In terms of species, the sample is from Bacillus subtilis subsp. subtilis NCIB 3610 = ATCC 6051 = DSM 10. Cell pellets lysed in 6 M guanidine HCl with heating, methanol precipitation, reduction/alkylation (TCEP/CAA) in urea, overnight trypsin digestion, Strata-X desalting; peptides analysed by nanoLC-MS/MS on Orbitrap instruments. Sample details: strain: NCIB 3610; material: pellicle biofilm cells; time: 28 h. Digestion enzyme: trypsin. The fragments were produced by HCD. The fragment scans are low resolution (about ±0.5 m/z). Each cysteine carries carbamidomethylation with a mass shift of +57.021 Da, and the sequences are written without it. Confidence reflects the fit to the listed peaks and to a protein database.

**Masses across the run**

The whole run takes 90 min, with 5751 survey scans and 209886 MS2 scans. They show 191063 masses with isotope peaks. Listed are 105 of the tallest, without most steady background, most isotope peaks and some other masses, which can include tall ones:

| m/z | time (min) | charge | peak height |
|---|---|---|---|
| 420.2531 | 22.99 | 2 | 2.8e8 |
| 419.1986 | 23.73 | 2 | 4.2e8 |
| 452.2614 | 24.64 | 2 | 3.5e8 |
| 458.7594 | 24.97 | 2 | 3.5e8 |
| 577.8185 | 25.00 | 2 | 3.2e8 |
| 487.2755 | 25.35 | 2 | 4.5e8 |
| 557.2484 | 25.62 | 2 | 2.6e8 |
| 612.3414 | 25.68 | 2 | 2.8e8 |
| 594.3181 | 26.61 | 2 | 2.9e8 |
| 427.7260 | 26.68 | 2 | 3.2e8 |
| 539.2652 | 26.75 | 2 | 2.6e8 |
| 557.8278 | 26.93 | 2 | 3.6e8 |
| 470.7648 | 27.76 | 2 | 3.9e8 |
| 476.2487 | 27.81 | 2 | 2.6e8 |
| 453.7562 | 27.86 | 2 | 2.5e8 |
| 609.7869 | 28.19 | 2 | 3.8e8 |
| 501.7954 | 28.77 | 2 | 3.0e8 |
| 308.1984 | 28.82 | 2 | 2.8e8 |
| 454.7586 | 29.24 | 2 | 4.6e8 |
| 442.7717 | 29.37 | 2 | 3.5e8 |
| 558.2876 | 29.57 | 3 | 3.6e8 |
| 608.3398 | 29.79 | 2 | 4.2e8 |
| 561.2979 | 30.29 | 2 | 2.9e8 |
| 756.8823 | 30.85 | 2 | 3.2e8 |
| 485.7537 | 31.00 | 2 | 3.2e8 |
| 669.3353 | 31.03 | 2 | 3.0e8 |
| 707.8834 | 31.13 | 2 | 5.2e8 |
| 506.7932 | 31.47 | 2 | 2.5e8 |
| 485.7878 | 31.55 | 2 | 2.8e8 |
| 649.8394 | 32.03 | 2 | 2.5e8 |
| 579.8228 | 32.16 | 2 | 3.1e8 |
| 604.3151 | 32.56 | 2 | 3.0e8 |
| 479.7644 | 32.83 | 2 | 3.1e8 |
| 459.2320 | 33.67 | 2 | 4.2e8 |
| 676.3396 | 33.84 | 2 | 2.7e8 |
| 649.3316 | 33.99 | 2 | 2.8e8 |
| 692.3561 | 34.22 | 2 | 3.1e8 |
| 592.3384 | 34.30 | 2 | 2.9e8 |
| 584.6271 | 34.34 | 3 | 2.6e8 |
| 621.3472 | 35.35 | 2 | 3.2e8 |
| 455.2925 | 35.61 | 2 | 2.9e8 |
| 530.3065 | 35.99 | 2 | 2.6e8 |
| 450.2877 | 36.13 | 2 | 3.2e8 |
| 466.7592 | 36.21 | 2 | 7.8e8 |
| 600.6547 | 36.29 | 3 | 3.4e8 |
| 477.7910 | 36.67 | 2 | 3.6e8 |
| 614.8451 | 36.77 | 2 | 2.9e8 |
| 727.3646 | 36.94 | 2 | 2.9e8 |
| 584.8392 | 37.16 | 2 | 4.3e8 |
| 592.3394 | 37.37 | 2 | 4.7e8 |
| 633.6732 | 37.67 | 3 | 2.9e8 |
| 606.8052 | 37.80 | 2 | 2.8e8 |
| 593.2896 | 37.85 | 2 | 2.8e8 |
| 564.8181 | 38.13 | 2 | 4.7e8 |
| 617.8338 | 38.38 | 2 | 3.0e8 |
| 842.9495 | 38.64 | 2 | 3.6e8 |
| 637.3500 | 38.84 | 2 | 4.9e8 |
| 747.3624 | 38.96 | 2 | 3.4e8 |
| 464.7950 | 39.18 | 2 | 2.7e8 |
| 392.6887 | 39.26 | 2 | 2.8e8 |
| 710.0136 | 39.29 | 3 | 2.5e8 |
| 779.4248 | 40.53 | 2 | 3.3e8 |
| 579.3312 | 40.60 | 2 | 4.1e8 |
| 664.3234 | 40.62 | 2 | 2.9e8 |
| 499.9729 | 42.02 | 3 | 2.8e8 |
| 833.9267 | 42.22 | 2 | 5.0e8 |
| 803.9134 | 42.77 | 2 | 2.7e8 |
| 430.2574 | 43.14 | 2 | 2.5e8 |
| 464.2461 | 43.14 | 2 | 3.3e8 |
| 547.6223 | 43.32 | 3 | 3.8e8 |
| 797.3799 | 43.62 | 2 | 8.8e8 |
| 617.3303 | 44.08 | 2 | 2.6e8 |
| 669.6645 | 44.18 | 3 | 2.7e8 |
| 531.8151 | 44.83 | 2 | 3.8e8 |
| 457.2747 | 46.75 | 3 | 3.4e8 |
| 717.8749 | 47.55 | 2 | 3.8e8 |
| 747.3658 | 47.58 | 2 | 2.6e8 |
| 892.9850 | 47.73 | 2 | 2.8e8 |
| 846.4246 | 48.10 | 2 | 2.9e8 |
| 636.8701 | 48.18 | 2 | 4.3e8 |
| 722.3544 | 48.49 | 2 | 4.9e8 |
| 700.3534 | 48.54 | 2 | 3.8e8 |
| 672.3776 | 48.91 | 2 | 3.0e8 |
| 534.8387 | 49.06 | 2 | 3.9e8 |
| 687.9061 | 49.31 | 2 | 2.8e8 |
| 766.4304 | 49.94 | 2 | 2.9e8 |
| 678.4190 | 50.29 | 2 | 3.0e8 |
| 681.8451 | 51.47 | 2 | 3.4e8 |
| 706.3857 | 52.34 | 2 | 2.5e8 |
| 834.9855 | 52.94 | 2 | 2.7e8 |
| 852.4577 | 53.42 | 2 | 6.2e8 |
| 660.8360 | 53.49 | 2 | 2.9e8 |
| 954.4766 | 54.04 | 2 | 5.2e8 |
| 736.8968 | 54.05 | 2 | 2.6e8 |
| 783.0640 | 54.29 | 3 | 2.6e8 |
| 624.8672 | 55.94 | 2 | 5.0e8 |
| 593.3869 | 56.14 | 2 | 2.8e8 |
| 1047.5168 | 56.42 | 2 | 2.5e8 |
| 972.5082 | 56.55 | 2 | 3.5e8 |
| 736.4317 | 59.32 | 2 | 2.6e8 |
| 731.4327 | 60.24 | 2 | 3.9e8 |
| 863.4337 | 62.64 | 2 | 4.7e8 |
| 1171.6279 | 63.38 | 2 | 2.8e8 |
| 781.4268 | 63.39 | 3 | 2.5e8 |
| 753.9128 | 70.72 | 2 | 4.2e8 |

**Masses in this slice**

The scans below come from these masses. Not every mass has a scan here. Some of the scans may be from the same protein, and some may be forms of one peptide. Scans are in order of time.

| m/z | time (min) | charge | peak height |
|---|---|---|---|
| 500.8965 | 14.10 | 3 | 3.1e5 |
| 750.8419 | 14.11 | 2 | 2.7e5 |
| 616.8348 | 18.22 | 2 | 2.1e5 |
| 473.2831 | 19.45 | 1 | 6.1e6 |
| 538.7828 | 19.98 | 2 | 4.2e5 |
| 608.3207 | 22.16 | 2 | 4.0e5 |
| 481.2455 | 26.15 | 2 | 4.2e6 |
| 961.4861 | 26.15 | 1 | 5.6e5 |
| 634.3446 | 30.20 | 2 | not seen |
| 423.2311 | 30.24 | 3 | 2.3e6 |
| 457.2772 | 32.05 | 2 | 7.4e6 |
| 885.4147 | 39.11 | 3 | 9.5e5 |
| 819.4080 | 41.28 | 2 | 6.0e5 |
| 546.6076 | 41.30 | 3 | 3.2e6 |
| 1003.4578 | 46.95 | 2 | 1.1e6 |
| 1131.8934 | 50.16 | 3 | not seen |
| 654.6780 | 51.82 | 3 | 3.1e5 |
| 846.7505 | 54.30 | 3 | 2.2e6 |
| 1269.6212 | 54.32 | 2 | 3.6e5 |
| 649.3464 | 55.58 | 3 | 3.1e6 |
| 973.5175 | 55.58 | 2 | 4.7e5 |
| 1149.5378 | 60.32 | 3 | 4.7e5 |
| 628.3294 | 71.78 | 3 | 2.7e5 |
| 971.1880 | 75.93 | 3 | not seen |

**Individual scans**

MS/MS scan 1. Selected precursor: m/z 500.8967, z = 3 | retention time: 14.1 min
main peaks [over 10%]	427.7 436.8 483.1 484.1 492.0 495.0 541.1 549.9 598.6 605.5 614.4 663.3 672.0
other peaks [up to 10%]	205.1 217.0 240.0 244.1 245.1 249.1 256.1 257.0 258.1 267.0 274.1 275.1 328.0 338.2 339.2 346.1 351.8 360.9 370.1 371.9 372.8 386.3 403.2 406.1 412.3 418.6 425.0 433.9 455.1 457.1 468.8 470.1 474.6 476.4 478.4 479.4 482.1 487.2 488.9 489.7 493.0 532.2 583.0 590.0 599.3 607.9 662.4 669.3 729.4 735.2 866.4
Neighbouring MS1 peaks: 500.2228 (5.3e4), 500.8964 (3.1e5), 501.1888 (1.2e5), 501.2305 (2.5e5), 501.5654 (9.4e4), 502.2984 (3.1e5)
Identified fragments:
y2	275.1
y3	412.3
y6	729.4
y7	866.4
y7(2+)	433.9
y9(2+)	549.9
y10(2+)	614.4
y11(2+)	672.0
b3	274.1
p-H2O(3+)	495.0
Candidates:
1. GTDETMHTSEHKK [0.99]

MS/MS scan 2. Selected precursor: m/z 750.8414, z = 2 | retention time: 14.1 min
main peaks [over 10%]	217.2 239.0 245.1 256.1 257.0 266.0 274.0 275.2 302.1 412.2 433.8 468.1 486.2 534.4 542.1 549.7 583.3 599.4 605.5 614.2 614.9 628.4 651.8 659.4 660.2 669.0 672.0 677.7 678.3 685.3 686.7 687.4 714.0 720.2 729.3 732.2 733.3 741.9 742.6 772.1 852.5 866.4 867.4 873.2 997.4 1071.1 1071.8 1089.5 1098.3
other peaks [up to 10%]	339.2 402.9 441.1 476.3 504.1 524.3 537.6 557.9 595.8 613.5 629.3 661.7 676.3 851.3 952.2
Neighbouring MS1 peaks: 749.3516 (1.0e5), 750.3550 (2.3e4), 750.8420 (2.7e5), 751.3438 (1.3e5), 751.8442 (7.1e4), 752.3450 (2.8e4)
The same neutral mass as scan 1, in a different charge state and at about the same time. Shared peaks include that scan's b3, y2, y3, y6, y7, y7(2+) and y11(2+).
Identified fragments:
y2	275.2
y3	412.2
y5	628.4
y6	729.3
y7	866.4
y7(2+)	433.8
y8	997.4
y11(2+)	672.0
b3	274.0
b5	504.1
b8	873.2
b10	1089.5
b12(2+)	677.7
b3-H2O	256.1
b5-H2O	486.2
y10(2+) or b11(2+)	614.2
p-H2O(2+)	741.9
y5 13C	629.3
y7 13C	867.4
Candidates:
1. GTDETMHTSEHKK [0.99]

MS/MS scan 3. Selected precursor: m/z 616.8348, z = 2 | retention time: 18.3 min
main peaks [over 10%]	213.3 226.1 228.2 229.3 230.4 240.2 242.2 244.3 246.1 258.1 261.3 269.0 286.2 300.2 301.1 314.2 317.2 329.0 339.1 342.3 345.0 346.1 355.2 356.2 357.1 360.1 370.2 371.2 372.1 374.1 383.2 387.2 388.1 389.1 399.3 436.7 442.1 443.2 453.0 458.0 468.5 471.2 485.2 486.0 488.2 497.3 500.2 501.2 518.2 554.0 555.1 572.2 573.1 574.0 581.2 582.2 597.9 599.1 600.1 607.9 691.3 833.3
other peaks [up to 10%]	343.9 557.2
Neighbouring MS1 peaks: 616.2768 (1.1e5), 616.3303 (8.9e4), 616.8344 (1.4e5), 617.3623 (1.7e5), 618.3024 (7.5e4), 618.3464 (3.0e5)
Identified fragments:
y2	246.1
b2	242.2
b3	356.2
b4	485.2
b5	572.2
y2-H2O	228.2
b3-NH3	339.1
p-H2O(2+)	607.9
Candidates:
1. LKNESSNITAR [0.20]
2. QGTIAADSSVKR [0.20]
3. another sequence or form [0.60]
The fragments do not clearly separate these candidates.

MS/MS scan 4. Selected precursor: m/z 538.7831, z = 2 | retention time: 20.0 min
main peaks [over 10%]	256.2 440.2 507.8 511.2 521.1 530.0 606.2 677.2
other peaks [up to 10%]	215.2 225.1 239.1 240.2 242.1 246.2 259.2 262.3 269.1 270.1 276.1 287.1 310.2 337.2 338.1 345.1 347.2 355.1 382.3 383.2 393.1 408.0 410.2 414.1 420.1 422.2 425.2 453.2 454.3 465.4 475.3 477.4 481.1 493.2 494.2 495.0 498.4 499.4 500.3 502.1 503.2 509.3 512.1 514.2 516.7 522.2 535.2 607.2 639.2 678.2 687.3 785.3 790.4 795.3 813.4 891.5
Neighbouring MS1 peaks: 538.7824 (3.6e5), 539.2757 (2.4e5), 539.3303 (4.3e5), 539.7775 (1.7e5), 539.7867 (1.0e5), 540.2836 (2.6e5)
Identified fragments:
y2	246.2
y4	420.1
y5	535.2
y6	606.2
y7	677.2
y8	790.4
y9	891.5
b3	287.1
b3-H2O	269.1
b4-NH3	383.2
b5-H2O	453.2
b7-H2O	639.2
b9-H2O	813.4
p-H2O(2+)	530.0
y6 13C	607.2
y7 13C	678.2
Candidates:
1. QGTIAADSSVK [0.99]

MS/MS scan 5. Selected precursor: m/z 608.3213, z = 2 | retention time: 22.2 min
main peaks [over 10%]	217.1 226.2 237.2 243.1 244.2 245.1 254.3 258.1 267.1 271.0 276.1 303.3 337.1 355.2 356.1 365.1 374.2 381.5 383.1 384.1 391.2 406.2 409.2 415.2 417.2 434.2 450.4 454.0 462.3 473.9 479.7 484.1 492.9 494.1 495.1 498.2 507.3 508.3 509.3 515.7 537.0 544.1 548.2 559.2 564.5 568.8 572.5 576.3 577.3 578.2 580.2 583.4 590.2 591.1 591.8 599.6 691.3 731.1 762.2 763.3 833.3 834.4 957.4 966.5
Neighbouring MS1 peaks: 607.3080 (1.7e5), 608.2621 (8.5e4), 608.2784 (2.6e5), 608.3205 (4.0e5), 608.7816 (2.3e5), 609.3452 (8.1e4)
Identified fragments:
y5	576.3
y6	691.3
y7	762.2
y8	833.3
y8(2+)	417.2
y9(2+)	473.9
b4	383.1
b5	454.0
y5-NH3	559.2
b4-H2O	365.1
p-H2O(2+)	599.6
y5 13C	577.3
y7 13C	763.3
y8 13C	834.4
Candidates:
1. [-17.0265]-QGTIAADSSVKR [0.80]
2. another sequence or form [0.20]

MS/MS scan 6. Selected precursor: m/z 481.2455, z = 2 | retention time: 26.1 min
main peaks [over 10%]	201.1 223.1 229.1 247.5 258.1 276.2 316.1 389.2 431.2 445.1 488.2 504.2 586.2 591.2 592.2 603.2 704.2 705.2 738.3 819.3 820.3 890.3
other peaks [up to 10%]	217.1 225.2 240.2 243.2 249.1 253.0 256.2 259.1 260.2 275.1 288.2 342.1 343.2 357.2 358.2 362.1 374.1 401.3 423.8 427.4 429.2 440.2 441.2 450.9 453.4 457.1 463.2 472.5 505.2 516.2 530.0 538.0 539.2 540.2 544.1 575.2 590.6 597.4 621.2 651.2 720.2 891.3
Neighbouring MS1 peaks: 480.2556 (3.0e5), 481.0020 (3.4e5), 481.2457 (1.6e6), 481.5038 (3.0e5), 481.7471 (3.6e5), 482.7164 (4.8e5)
Identified fragments:
y2	276.2
y3	389.2
y4	504.2
y5	591.2
y6	704.2
y7	819.3
y8	890.3
b3	258.1
b3-H2O	240.2
b5-H2O	440.2
y4 13C	505.2
y5 13C	592.2
y6 13C	705.2
y7 13C	820.3
y8 13C	891.3
Candidates:
1. AADISDLEK [0.99]

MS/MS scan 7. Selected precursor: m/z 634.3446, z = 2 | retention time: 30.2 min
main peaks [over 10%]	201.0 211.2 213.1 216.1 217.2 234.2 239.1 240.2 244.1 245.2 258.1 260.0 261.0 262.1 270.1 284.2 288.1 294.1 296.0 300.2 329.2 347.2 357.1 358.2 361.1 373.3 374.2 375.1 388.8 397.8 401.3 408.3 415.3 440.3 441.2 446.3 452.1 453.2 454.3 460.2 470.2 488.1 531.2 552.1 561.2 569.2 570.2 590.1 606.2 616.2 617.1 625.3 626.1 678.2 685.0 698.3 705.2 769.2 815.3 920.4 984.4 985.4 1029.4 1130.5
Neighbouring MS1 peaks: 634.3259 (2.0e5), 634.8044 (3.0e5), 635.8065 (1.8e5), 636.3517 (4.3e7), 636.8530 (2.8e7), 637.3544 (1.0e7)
Identified fragments:
y2	262.1
y3	361.1
y5	531.2
y6	678.2
y7	815.3
y7(2+)	408.3
y9	1029.4
y10	1130.5
b2	239.1
b5	590.1
y2-H2O	244.1
a2	211.2
p-H2O(2+)	625.3
Candidates:
1. HTTIHFGIVDK [0.99]

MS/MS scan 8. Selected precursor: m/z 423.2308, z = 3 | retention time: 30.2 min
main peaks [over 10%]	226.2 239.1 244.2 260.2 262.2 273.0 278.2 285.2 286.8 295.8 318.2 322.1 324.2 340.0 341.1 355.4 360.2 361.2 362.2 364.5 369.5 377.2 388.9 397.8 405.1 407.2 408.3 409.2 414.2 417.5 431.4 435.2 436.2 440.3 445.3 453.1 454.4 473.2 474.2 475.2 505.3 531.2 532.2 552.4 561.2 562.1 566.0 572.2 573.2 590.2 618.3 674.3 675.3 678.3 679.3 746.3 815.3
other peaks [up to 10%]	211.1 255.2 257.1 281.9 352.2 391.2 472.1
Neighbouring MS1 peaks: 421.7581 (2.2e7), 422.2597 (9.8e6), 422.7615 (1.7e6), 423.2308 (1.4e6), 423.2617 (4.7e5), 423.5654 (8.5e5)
The same neutral mass as scan 7, at another charge and at about the same time. Recurring here: that scan's b2, b5, y2, y3, y5, y6, y7 and y7(2+).
Identified fragments:
y2	262.2
y3	361.2
y4	474.2
y5	531.2
y6	678.3
y7	815.3
y7(2+)	408.3
y10(2+)	566.0
b2	239.1
b4	453.1
b5	590.2
b5(2+)	295.8
b6(2+)	369.5
b7(2+)	397.8
b8(2+)	454.4
b10(2+)	561.2
b3-H2O	322.1
b4-H2O	435.2
a2	211.1
b3 or y6(2+)	340.0
p-H2O(3+)	417.5
y3 13C	362.2
b4-H2O 13C	436.2
y5 13C	532.2
y6 13C	679.3
Candidates:
1. HTTIHFGIVDK [0.99]

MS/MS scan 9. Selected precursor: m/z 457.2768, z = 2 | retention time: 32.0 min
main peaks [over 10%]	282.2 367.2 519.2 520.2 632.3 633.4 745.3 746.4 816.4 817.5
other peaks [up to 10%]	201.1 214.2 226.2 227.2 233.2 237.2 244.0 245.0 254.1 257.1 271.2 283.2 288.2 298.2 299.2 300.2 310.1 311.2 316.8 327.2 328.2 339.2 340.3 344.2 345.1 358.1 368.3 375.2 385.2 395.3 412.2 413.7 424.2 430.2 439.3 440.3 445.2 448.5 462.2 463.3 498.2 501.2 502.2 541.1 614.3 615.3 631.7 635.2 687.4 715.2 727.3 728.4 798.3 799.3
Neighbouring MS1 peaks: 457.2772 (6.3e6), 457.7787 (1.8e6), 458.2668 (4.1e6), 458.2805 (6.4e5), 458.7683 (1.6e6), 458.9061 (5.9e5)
Identified fragments:
y2	288.2
y3	375.2
y4	462.2
y5	519.2
y6	632.3
y6(2+)	316.8
y7	745.3
y8	816.4
b3	282.2
b4	395.3
y2-NH3	271.2
y3-NH3	358.1
y5-H2O	501.2
y5-NH3	502.2
y6-NH3	615.3
y7-NH3	728.4
a3	254.1
a4	367.2
y4 13C	463.3
y5 13C	520.2
y6 13C	633.4
y7 13C	746.4
y8 13C	817.5
Candidates:
1. PALIGSSIR [0.99]

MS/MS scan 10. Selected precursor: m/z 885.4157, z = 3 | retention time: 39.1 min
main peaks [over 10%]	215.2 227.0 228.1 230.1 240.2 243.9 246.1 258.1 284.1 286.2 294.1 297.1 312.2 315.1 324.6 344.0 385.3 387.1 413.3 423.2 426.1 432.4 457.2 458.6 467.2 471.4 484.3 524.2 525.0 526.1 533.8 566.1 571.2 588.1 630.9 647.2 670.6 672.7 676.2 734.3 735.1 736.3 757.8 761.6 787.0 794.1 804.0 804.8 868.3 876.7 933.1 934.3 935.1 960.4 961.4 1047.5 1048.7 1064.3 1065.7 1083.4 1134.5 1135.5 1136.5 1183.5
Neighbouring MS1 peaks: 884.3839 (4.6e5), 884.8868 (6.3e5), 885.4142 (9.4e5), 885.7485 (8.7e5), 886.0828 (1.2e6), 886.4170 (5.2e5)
Identified fragments:
y3	423.2
y4	524.2
y6	734.3
y8	960.4
y9	1047.5
y10	1134.5
b3	387.1
b6	676.2
b8(2+)	467.2
b9	1064.3
b11(2+)	647.2
b14(2+)	804.8
Candidates:
1. RDDSTTQEMTQNISSPEPITFEK [0.99]

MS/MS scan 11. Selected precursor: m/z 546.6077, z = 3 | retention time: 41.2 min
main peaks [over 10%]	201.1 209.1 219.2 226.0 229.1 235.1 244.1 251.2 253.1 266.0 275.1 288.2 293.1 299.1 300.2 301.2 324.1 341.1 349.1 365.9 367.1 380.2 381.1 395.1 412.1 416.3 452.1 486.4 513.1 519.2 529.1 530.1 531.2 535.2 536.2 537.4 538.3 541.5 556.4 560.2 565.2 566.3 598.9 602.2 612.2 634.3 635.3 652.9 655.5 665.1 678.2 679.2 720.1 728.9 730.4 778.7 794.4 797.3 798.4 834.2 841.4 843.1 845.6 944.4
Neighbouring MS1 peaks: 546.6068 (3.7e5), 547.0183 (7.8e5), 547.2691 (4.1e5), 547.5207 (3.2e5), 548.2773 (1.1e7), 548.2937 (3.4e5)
Identified fragments:
y2	293.1
y4	535.2
y5	634.3
y6	797.3
b2	266.0
b4	452.1
b5	565.2
b6	678.2
b7	841.4
y5 13C	635.3
y6 13C	798.4
Candidates:
1. HQDALLYYVELHH [0.99]

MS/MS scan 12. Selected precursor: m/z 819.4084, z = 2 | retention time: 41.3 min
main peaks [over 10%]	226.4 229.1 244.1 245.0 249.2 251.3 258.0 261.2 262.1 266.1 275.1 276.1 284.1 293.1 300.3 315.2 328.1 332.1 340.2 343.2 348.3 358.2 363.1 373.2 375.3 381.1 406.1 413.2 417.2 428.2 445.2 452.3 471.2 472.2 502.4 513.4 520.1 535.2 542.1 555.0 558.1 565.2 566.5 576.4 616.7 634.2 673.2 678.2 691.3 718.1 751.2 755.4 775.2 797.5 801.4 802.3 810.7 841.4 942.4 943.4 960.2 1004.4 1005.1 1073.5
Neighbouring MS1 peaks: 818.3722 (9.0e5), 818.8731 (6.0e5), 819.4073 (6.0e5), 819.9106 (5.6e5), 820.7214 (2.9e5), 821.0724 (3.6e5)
The same neutral mass as scan 11, at another charge and at about the same time. The peaks in common include scan 11's b2, b5, b6, b7, y2, y4, y5 and y6.
Identified fragments:
y2	293.1
y3	406.1
y4	535.2
y5	634.2
y6	797.5
y7	960.2
y8	1073.5
b2	266.1
b3	381.1
b5	565.2
b6	678.2
b7	841.4
b8	1004.4
y2-H2O	275.1
b3-H2O	363.1
Candidates:
1. HQDALLYYVELHH [0.99]

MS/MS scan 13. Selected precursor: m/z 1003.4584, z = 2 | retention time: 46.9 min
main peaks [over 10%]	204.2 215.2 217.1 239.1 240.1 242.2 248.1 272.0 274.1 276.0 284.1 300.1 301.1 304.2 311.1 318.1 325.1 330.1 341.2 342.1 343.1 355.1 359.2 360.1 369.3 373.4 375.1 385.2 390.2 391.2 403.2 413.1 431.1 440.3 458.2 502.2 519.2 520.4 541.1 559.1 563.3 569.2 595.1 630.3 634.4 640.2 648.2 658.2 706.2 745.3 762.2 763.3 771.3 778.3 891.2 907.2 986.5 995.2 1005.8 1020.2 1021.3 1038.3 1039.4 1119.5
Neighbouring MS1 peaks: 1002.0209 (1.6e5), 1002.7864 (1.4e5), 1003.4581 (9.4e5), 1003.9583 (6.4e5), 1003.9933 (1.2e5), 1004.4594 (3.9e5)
Identified fragments:
y2	204.2
y4	390.2
y5	519.2
y6	648.2
y7	762.2
y8	891.2
y9	1038.3
b2	217.1
b3	318.1
b4	431.1
b5	559.1
b6	706.2
y5-NH3	502.2
y6-H2O	630.3
y7-NH3	745.3
y9-NH3	1021.3
b3-H2O	300.1
b4-H2O	413.1
b5-H2O	541.1
a4	403.2
Candidates:
1. TDTIQFVYFENEEGEGK [0.99]

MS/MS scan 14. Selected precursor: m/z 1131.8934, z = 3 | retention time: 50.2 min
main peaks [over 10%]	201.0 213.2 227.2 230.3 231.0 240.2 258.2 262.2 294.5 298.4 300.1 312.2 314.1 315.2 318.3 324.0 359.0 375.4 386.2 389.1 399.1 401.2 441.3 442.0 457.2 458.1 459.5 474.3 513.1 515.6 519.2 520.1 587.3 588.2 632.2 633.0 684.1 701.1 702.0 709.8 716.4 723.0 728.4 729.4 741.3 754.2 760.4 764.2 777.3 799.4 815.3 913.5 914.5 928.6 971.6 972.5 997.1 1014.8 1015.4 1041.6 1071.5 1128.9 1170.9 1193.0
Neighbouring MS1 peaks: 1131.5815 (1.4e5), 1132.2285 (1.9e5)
Identified fragments:
y3	375.4
y5	519.2
y6	632.2
y9	913.5
y10	1041.6
y11	1170.9
y15(2+)	815.3
y18(2+)	971.6
y19(2+)	1014.8
y20(2+)	1071.5
y21(2+)	1128.9
y22(2+)	1193.0
b3	318.3
b7	777.3
y8-NH3	799.4
b3-H2O	300.1
b4-H2O	401.2
y9 13C	914.5
Candidates:
1. DDSTTQEMTQNISSPEPITFEKPALIGSSIR with an M+1 precursor [0.95]

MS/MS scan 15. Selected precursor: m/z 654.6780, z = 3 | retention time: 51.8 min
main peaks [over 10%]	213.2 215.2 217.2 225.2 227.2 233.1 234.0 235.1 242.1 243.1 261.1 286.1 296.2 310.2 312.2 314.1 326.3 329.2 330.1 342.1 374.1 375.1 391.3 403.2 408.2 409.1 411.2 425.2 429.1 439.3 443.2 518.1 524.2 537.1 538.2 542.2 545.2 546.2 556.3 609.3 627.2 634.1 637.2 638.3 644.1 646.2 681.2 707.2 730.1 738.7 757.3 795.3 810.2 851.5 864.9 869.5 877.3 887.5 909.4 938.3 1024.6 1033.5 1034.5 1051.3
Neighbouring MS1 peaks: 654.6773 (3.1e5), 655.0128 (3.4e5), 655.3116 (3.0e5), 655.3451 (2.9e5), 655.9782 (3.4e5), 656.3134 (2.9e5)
Identified fragments:
y3	408.2
y4	545.2
y5	644.1
y6	757.3
y8	1033.5
y12(2+)	738.7
y13(2+)	795.3
y14(2+)	851.5
b2	261.1
b3	374.1
y5-NH3	627.2
b2-H2O	243.1
a2	233.1
y8 13C	1034.5
Candidates:
1. M[+15.9949]ILIQNAEFELVHNFK [0.99]

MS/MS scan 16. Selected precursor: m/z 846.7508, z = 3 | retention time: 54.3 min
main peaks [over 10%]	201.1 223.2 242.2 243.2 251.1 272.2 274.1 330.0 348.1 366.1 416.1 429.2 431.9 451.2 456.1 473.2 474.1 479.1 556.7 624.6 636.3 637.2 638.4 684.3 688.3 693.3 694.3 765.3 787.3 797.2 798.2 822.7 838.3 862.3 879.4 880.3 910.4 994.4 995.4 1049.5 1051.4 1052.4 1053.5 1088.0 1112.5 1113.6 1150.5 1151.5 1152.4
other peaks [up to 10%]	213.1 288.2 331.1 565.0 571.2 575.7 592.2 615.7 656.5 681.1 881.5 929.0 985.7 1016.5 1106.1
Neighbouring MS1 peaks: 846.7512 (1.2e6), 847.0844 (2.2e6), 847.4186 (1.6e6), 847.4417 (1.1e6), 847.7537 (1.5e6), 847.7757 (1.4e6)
Identified fragments:
y2	288.2
y3	416.1
y4	473.2
y5	636.3
y6	693.3
y7	879.4
y8	994.4
y9	1051.4
y10	1150.5
y10(2+)	575.7
b2	251.1
b3	366.1
b4	479.1
b5	592.2
b9	1112.5
b9(2+)	556.7
b10(2+)	638.4
a4	451.2
y4 13C	474.1
y5 13C	637.2
y6 13C	694.3
y7 13C	880.3
y8 13C	995.4
y9 13C	1052.4
y10 13C	1151.5
Candidates:
1. YSDILNKYDYIVGDWGYGQLR [0.99]

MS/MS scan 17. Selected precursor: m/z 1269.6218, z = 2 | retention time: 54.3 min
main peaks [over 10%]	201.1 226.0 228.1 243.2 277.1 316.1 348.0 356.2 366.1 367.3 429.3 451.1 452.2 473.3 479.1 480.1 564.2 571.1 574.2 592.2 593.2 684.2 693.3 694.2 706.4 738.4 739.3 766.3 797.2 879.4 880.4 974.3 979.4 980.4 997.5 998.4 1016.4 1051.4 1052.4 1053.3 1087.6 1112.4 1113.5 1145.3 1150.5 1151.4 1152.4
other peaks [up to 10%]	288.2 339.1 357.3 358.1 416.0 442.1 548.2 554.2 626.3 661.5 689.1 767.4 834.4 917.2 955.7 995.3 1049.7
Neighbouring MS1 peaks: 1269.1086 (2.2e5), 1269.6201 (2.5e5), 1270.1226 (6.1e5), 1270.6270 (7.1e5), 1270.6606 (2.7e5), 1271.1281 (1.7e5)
Same neutral mass as scan 16, in a different charge state and at about the same time. Shared peaks include scan 16's b5, b9, y2, y4, y6, y7, y9 and y10.
Identified fragments:
y2	288.2
y4	473.3
y6	693.3
y7	879.4
y9	1051.4
y10	1150.5
b3	366.1
b4	479.1
b5	592.2
b7	834.4
b8	997.5
b9	1112.4
b3-H2O	348.0
b5-H2O	574.2
b8-H2O	979.4
b8-NH3	980.4
a4	451.1
a5	564.2
b3 13C	367.3
y6 13C	694.2
y7 13C	880.4
b8 13C	998.4
b9 13C	1113.5
Candidates:
1. YSDILNKYDYIVGDWGYGQLR [0.99]

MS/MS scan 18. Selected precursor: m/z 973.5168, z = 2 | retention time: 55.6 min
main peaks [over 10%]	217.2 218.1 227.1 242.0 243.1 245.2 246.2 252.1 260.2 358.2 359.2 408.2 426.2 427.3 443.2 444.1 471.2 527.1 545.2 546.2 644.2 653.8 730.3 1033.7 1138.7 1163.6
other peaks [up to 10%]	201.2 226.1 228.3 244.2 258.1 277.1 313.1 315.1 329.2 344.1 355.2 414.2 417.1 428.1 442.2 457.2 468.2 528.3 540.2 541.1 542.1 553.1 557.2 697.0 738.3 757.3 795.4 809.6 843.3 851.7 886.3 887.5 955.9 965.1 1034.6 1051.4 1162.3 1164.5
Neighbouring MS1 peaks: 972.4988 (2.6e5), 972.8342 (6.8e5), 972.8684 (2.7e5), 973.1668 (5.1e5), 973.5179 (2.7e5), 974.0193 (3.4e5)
Against scan 15, the neutral mass is about 15.99 Da lighter. Shared peaks include scan 15's y3, y4, y5, y6, y8, y12(2+) and y14(2+). Moved by the same mass: that scan's b2 to 245.2, b3 to 358.2.
Identified fragments:
y3	408.2
y4	545.2
y5	644.2
y6	757.3
y7	886.3
y8	1033.7
y9	1162.3
y12(2+)	738.3
y14(2+)	851.7
b2	245.2
b3	358.2
b4	471.2
y2-NH3	277.1
y4-H2O	527.1
b2-H2O	227.1
a2	217.2
a4	443.2
b3 13C	359.2
y4 13C	546.2
y8 13C	1034.6
Candidates:
1. MILIQNAEFELVHNFK [0.99]

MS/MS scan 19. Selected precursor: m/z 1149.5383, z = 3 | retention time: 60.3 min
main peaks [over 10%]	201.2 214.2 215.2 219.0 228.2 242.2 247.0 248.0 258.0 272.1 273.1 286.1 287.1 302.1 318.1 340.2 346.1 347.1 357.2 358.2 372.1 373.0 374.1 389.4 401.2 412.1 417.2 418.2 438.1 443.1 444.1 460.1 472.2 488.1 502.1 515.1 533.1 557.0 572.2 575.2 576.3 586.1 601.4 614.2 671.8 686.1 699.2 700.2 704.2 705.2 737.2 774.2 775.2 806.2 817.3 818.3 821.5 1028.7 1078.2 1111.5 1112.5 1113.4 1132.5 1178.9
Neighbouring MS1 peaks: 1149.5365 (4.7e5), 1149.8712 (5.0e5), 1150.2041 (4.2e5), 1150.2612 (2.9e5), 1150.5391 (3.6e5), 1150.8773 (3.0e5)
Identified fragments:
y3	438.1
y5	704.2
y6	817.3
y8	1111.5
y14(2+)	821.5
b2	247.0
b3	346.1
b4	417.2
b5	488.1
b8	774.2
a2	219.0
a3	318.1
y4 or b6	575.2
b4 13C	418.2
y6 13C	818.3
y8 13C	1112.5
Candidates:
1. MDVAASQAFTAEAVNIGEGISSADMYIEHYQK [0.90]

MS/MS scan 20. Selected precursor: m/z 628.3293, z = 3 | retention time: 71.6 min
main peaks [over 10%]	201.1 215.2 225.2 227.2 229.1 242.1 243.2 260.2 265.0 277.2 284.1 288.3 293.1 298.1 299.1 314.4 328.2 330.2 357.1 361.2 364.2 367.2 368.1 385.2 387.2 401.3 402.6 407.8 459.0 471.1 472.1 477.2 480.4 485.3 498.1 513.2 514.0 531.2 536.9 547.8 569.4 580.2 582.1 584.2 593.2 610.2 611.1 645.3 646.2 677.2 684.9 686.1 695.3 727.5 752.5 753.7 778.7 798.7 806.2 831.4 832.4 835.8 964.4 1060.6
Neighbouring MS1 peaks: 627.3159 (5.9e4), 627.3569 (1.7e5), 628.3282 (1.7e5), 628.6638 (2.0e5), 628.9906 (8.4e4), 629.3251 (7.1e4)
Identified fragments: nothing assigned
Candidates: unknown

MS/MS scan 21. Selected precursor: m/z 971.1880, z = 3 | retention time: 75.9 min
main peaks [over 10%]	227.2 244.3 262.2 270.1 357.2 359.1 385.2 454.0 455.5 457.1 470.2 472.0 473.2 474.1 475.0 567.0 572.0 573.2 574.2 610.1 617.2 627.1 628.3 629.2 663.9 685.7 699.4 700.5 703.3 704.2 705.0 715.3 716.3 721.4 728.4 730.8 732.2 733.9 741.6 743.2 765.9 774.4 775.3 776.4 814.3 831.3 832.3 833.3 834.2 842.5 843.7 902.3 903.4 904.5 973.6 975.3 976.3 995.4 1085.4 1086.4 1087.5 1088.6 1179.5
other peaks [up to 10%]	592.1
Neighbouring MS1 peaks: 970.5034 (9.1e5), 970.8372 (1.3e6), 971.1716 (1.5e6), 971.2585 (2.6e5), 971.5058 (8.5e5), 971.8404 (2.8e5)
Identified fragments: nothing assigned
Candidates: no peptide assigned

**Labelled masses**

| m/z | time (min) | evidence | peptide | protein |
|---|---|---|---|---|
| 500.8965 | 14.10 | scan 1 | GTDETMHTSEHKK | ygaN |
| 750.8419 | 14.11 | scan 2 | GTDETMHTSEHKK | ygaN |
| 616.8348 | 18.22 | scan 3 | LKNESSNITAR (only a guess) | - |
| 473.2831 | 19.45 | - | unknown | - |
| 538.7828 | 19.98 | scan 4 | QGTIAADSSVK | ygaN |
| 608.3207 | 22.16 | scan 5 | [-17.0265]-QGTIAADSSVKR (uncertain) | ygaN, if the peptide is right |
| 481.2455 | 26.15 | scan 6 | AADISDLEK | ygaN |
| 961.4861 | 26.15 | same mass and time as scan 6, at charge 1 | AADISDLEK | ygaN |
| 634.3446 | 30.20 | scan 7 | HTTIHFGIVDK | ygaN |
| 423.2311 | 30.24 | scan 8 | HTTIHFGIVDK | ygaN |
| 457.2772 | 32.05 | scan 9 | PALIGSSIR | ygaN |
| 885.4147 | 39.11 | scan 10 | RDDSTTQEMTQNISSPEPITFEK | ygaN |
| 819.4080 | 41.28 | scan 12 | HQDALLYYVELHH | ygaN |
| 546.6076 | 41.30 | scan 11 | HQDALLYYVELHH | ygaN |
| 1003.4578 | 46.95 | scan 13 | TDTIQFVYFENEEGEGK | ygaN |
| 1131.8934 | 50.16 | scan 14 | DDSTTQEMTQNISSPEPITFEKPALIGSSIR with an M+1 precursor | ygaN |
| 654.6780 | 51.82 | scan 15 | M[+15.9949]ILIQNAEFELVHNFK | yutD |
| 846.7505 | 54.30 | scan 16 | YSDILNKYDYIVGDWGYGQLR | yutD |
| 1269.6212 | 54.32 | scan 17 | YSDILNKYDYIVGDWGYGQLR | yutD |
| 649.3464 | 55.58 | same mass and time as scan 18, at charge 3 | MILIQNAEFELVHNFK | yutD |
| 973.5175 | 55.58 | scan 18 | MILIQNAEFELVHNFK | yutD |
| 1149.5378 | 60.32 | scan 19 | MDVAASQAFTAEAVNIGEGISSADMYIEHYQK | ygaN |
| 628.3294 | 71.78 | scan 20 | unknown | - |
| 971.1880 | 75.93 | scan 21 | unknown | - |

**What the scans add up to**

- Scans 1, 2, 4, 6, 7, 8, 9, 10, 11, 12, 13, 14 and 19: 10 peptides of Uncharacterized protein YgaN (ygaN, P97028). These scans cover residues 15-23, 26-57, 76-92, 95-161 and 166-178 of its 178 residues. Scan 5 may belong here too.
- Scans 15, 16, 17 and 18: 2 peptides of Putative antitoxin YutD (yutD, O32127). These scans cover residues 1-16 and 28-48 of its 91 residues.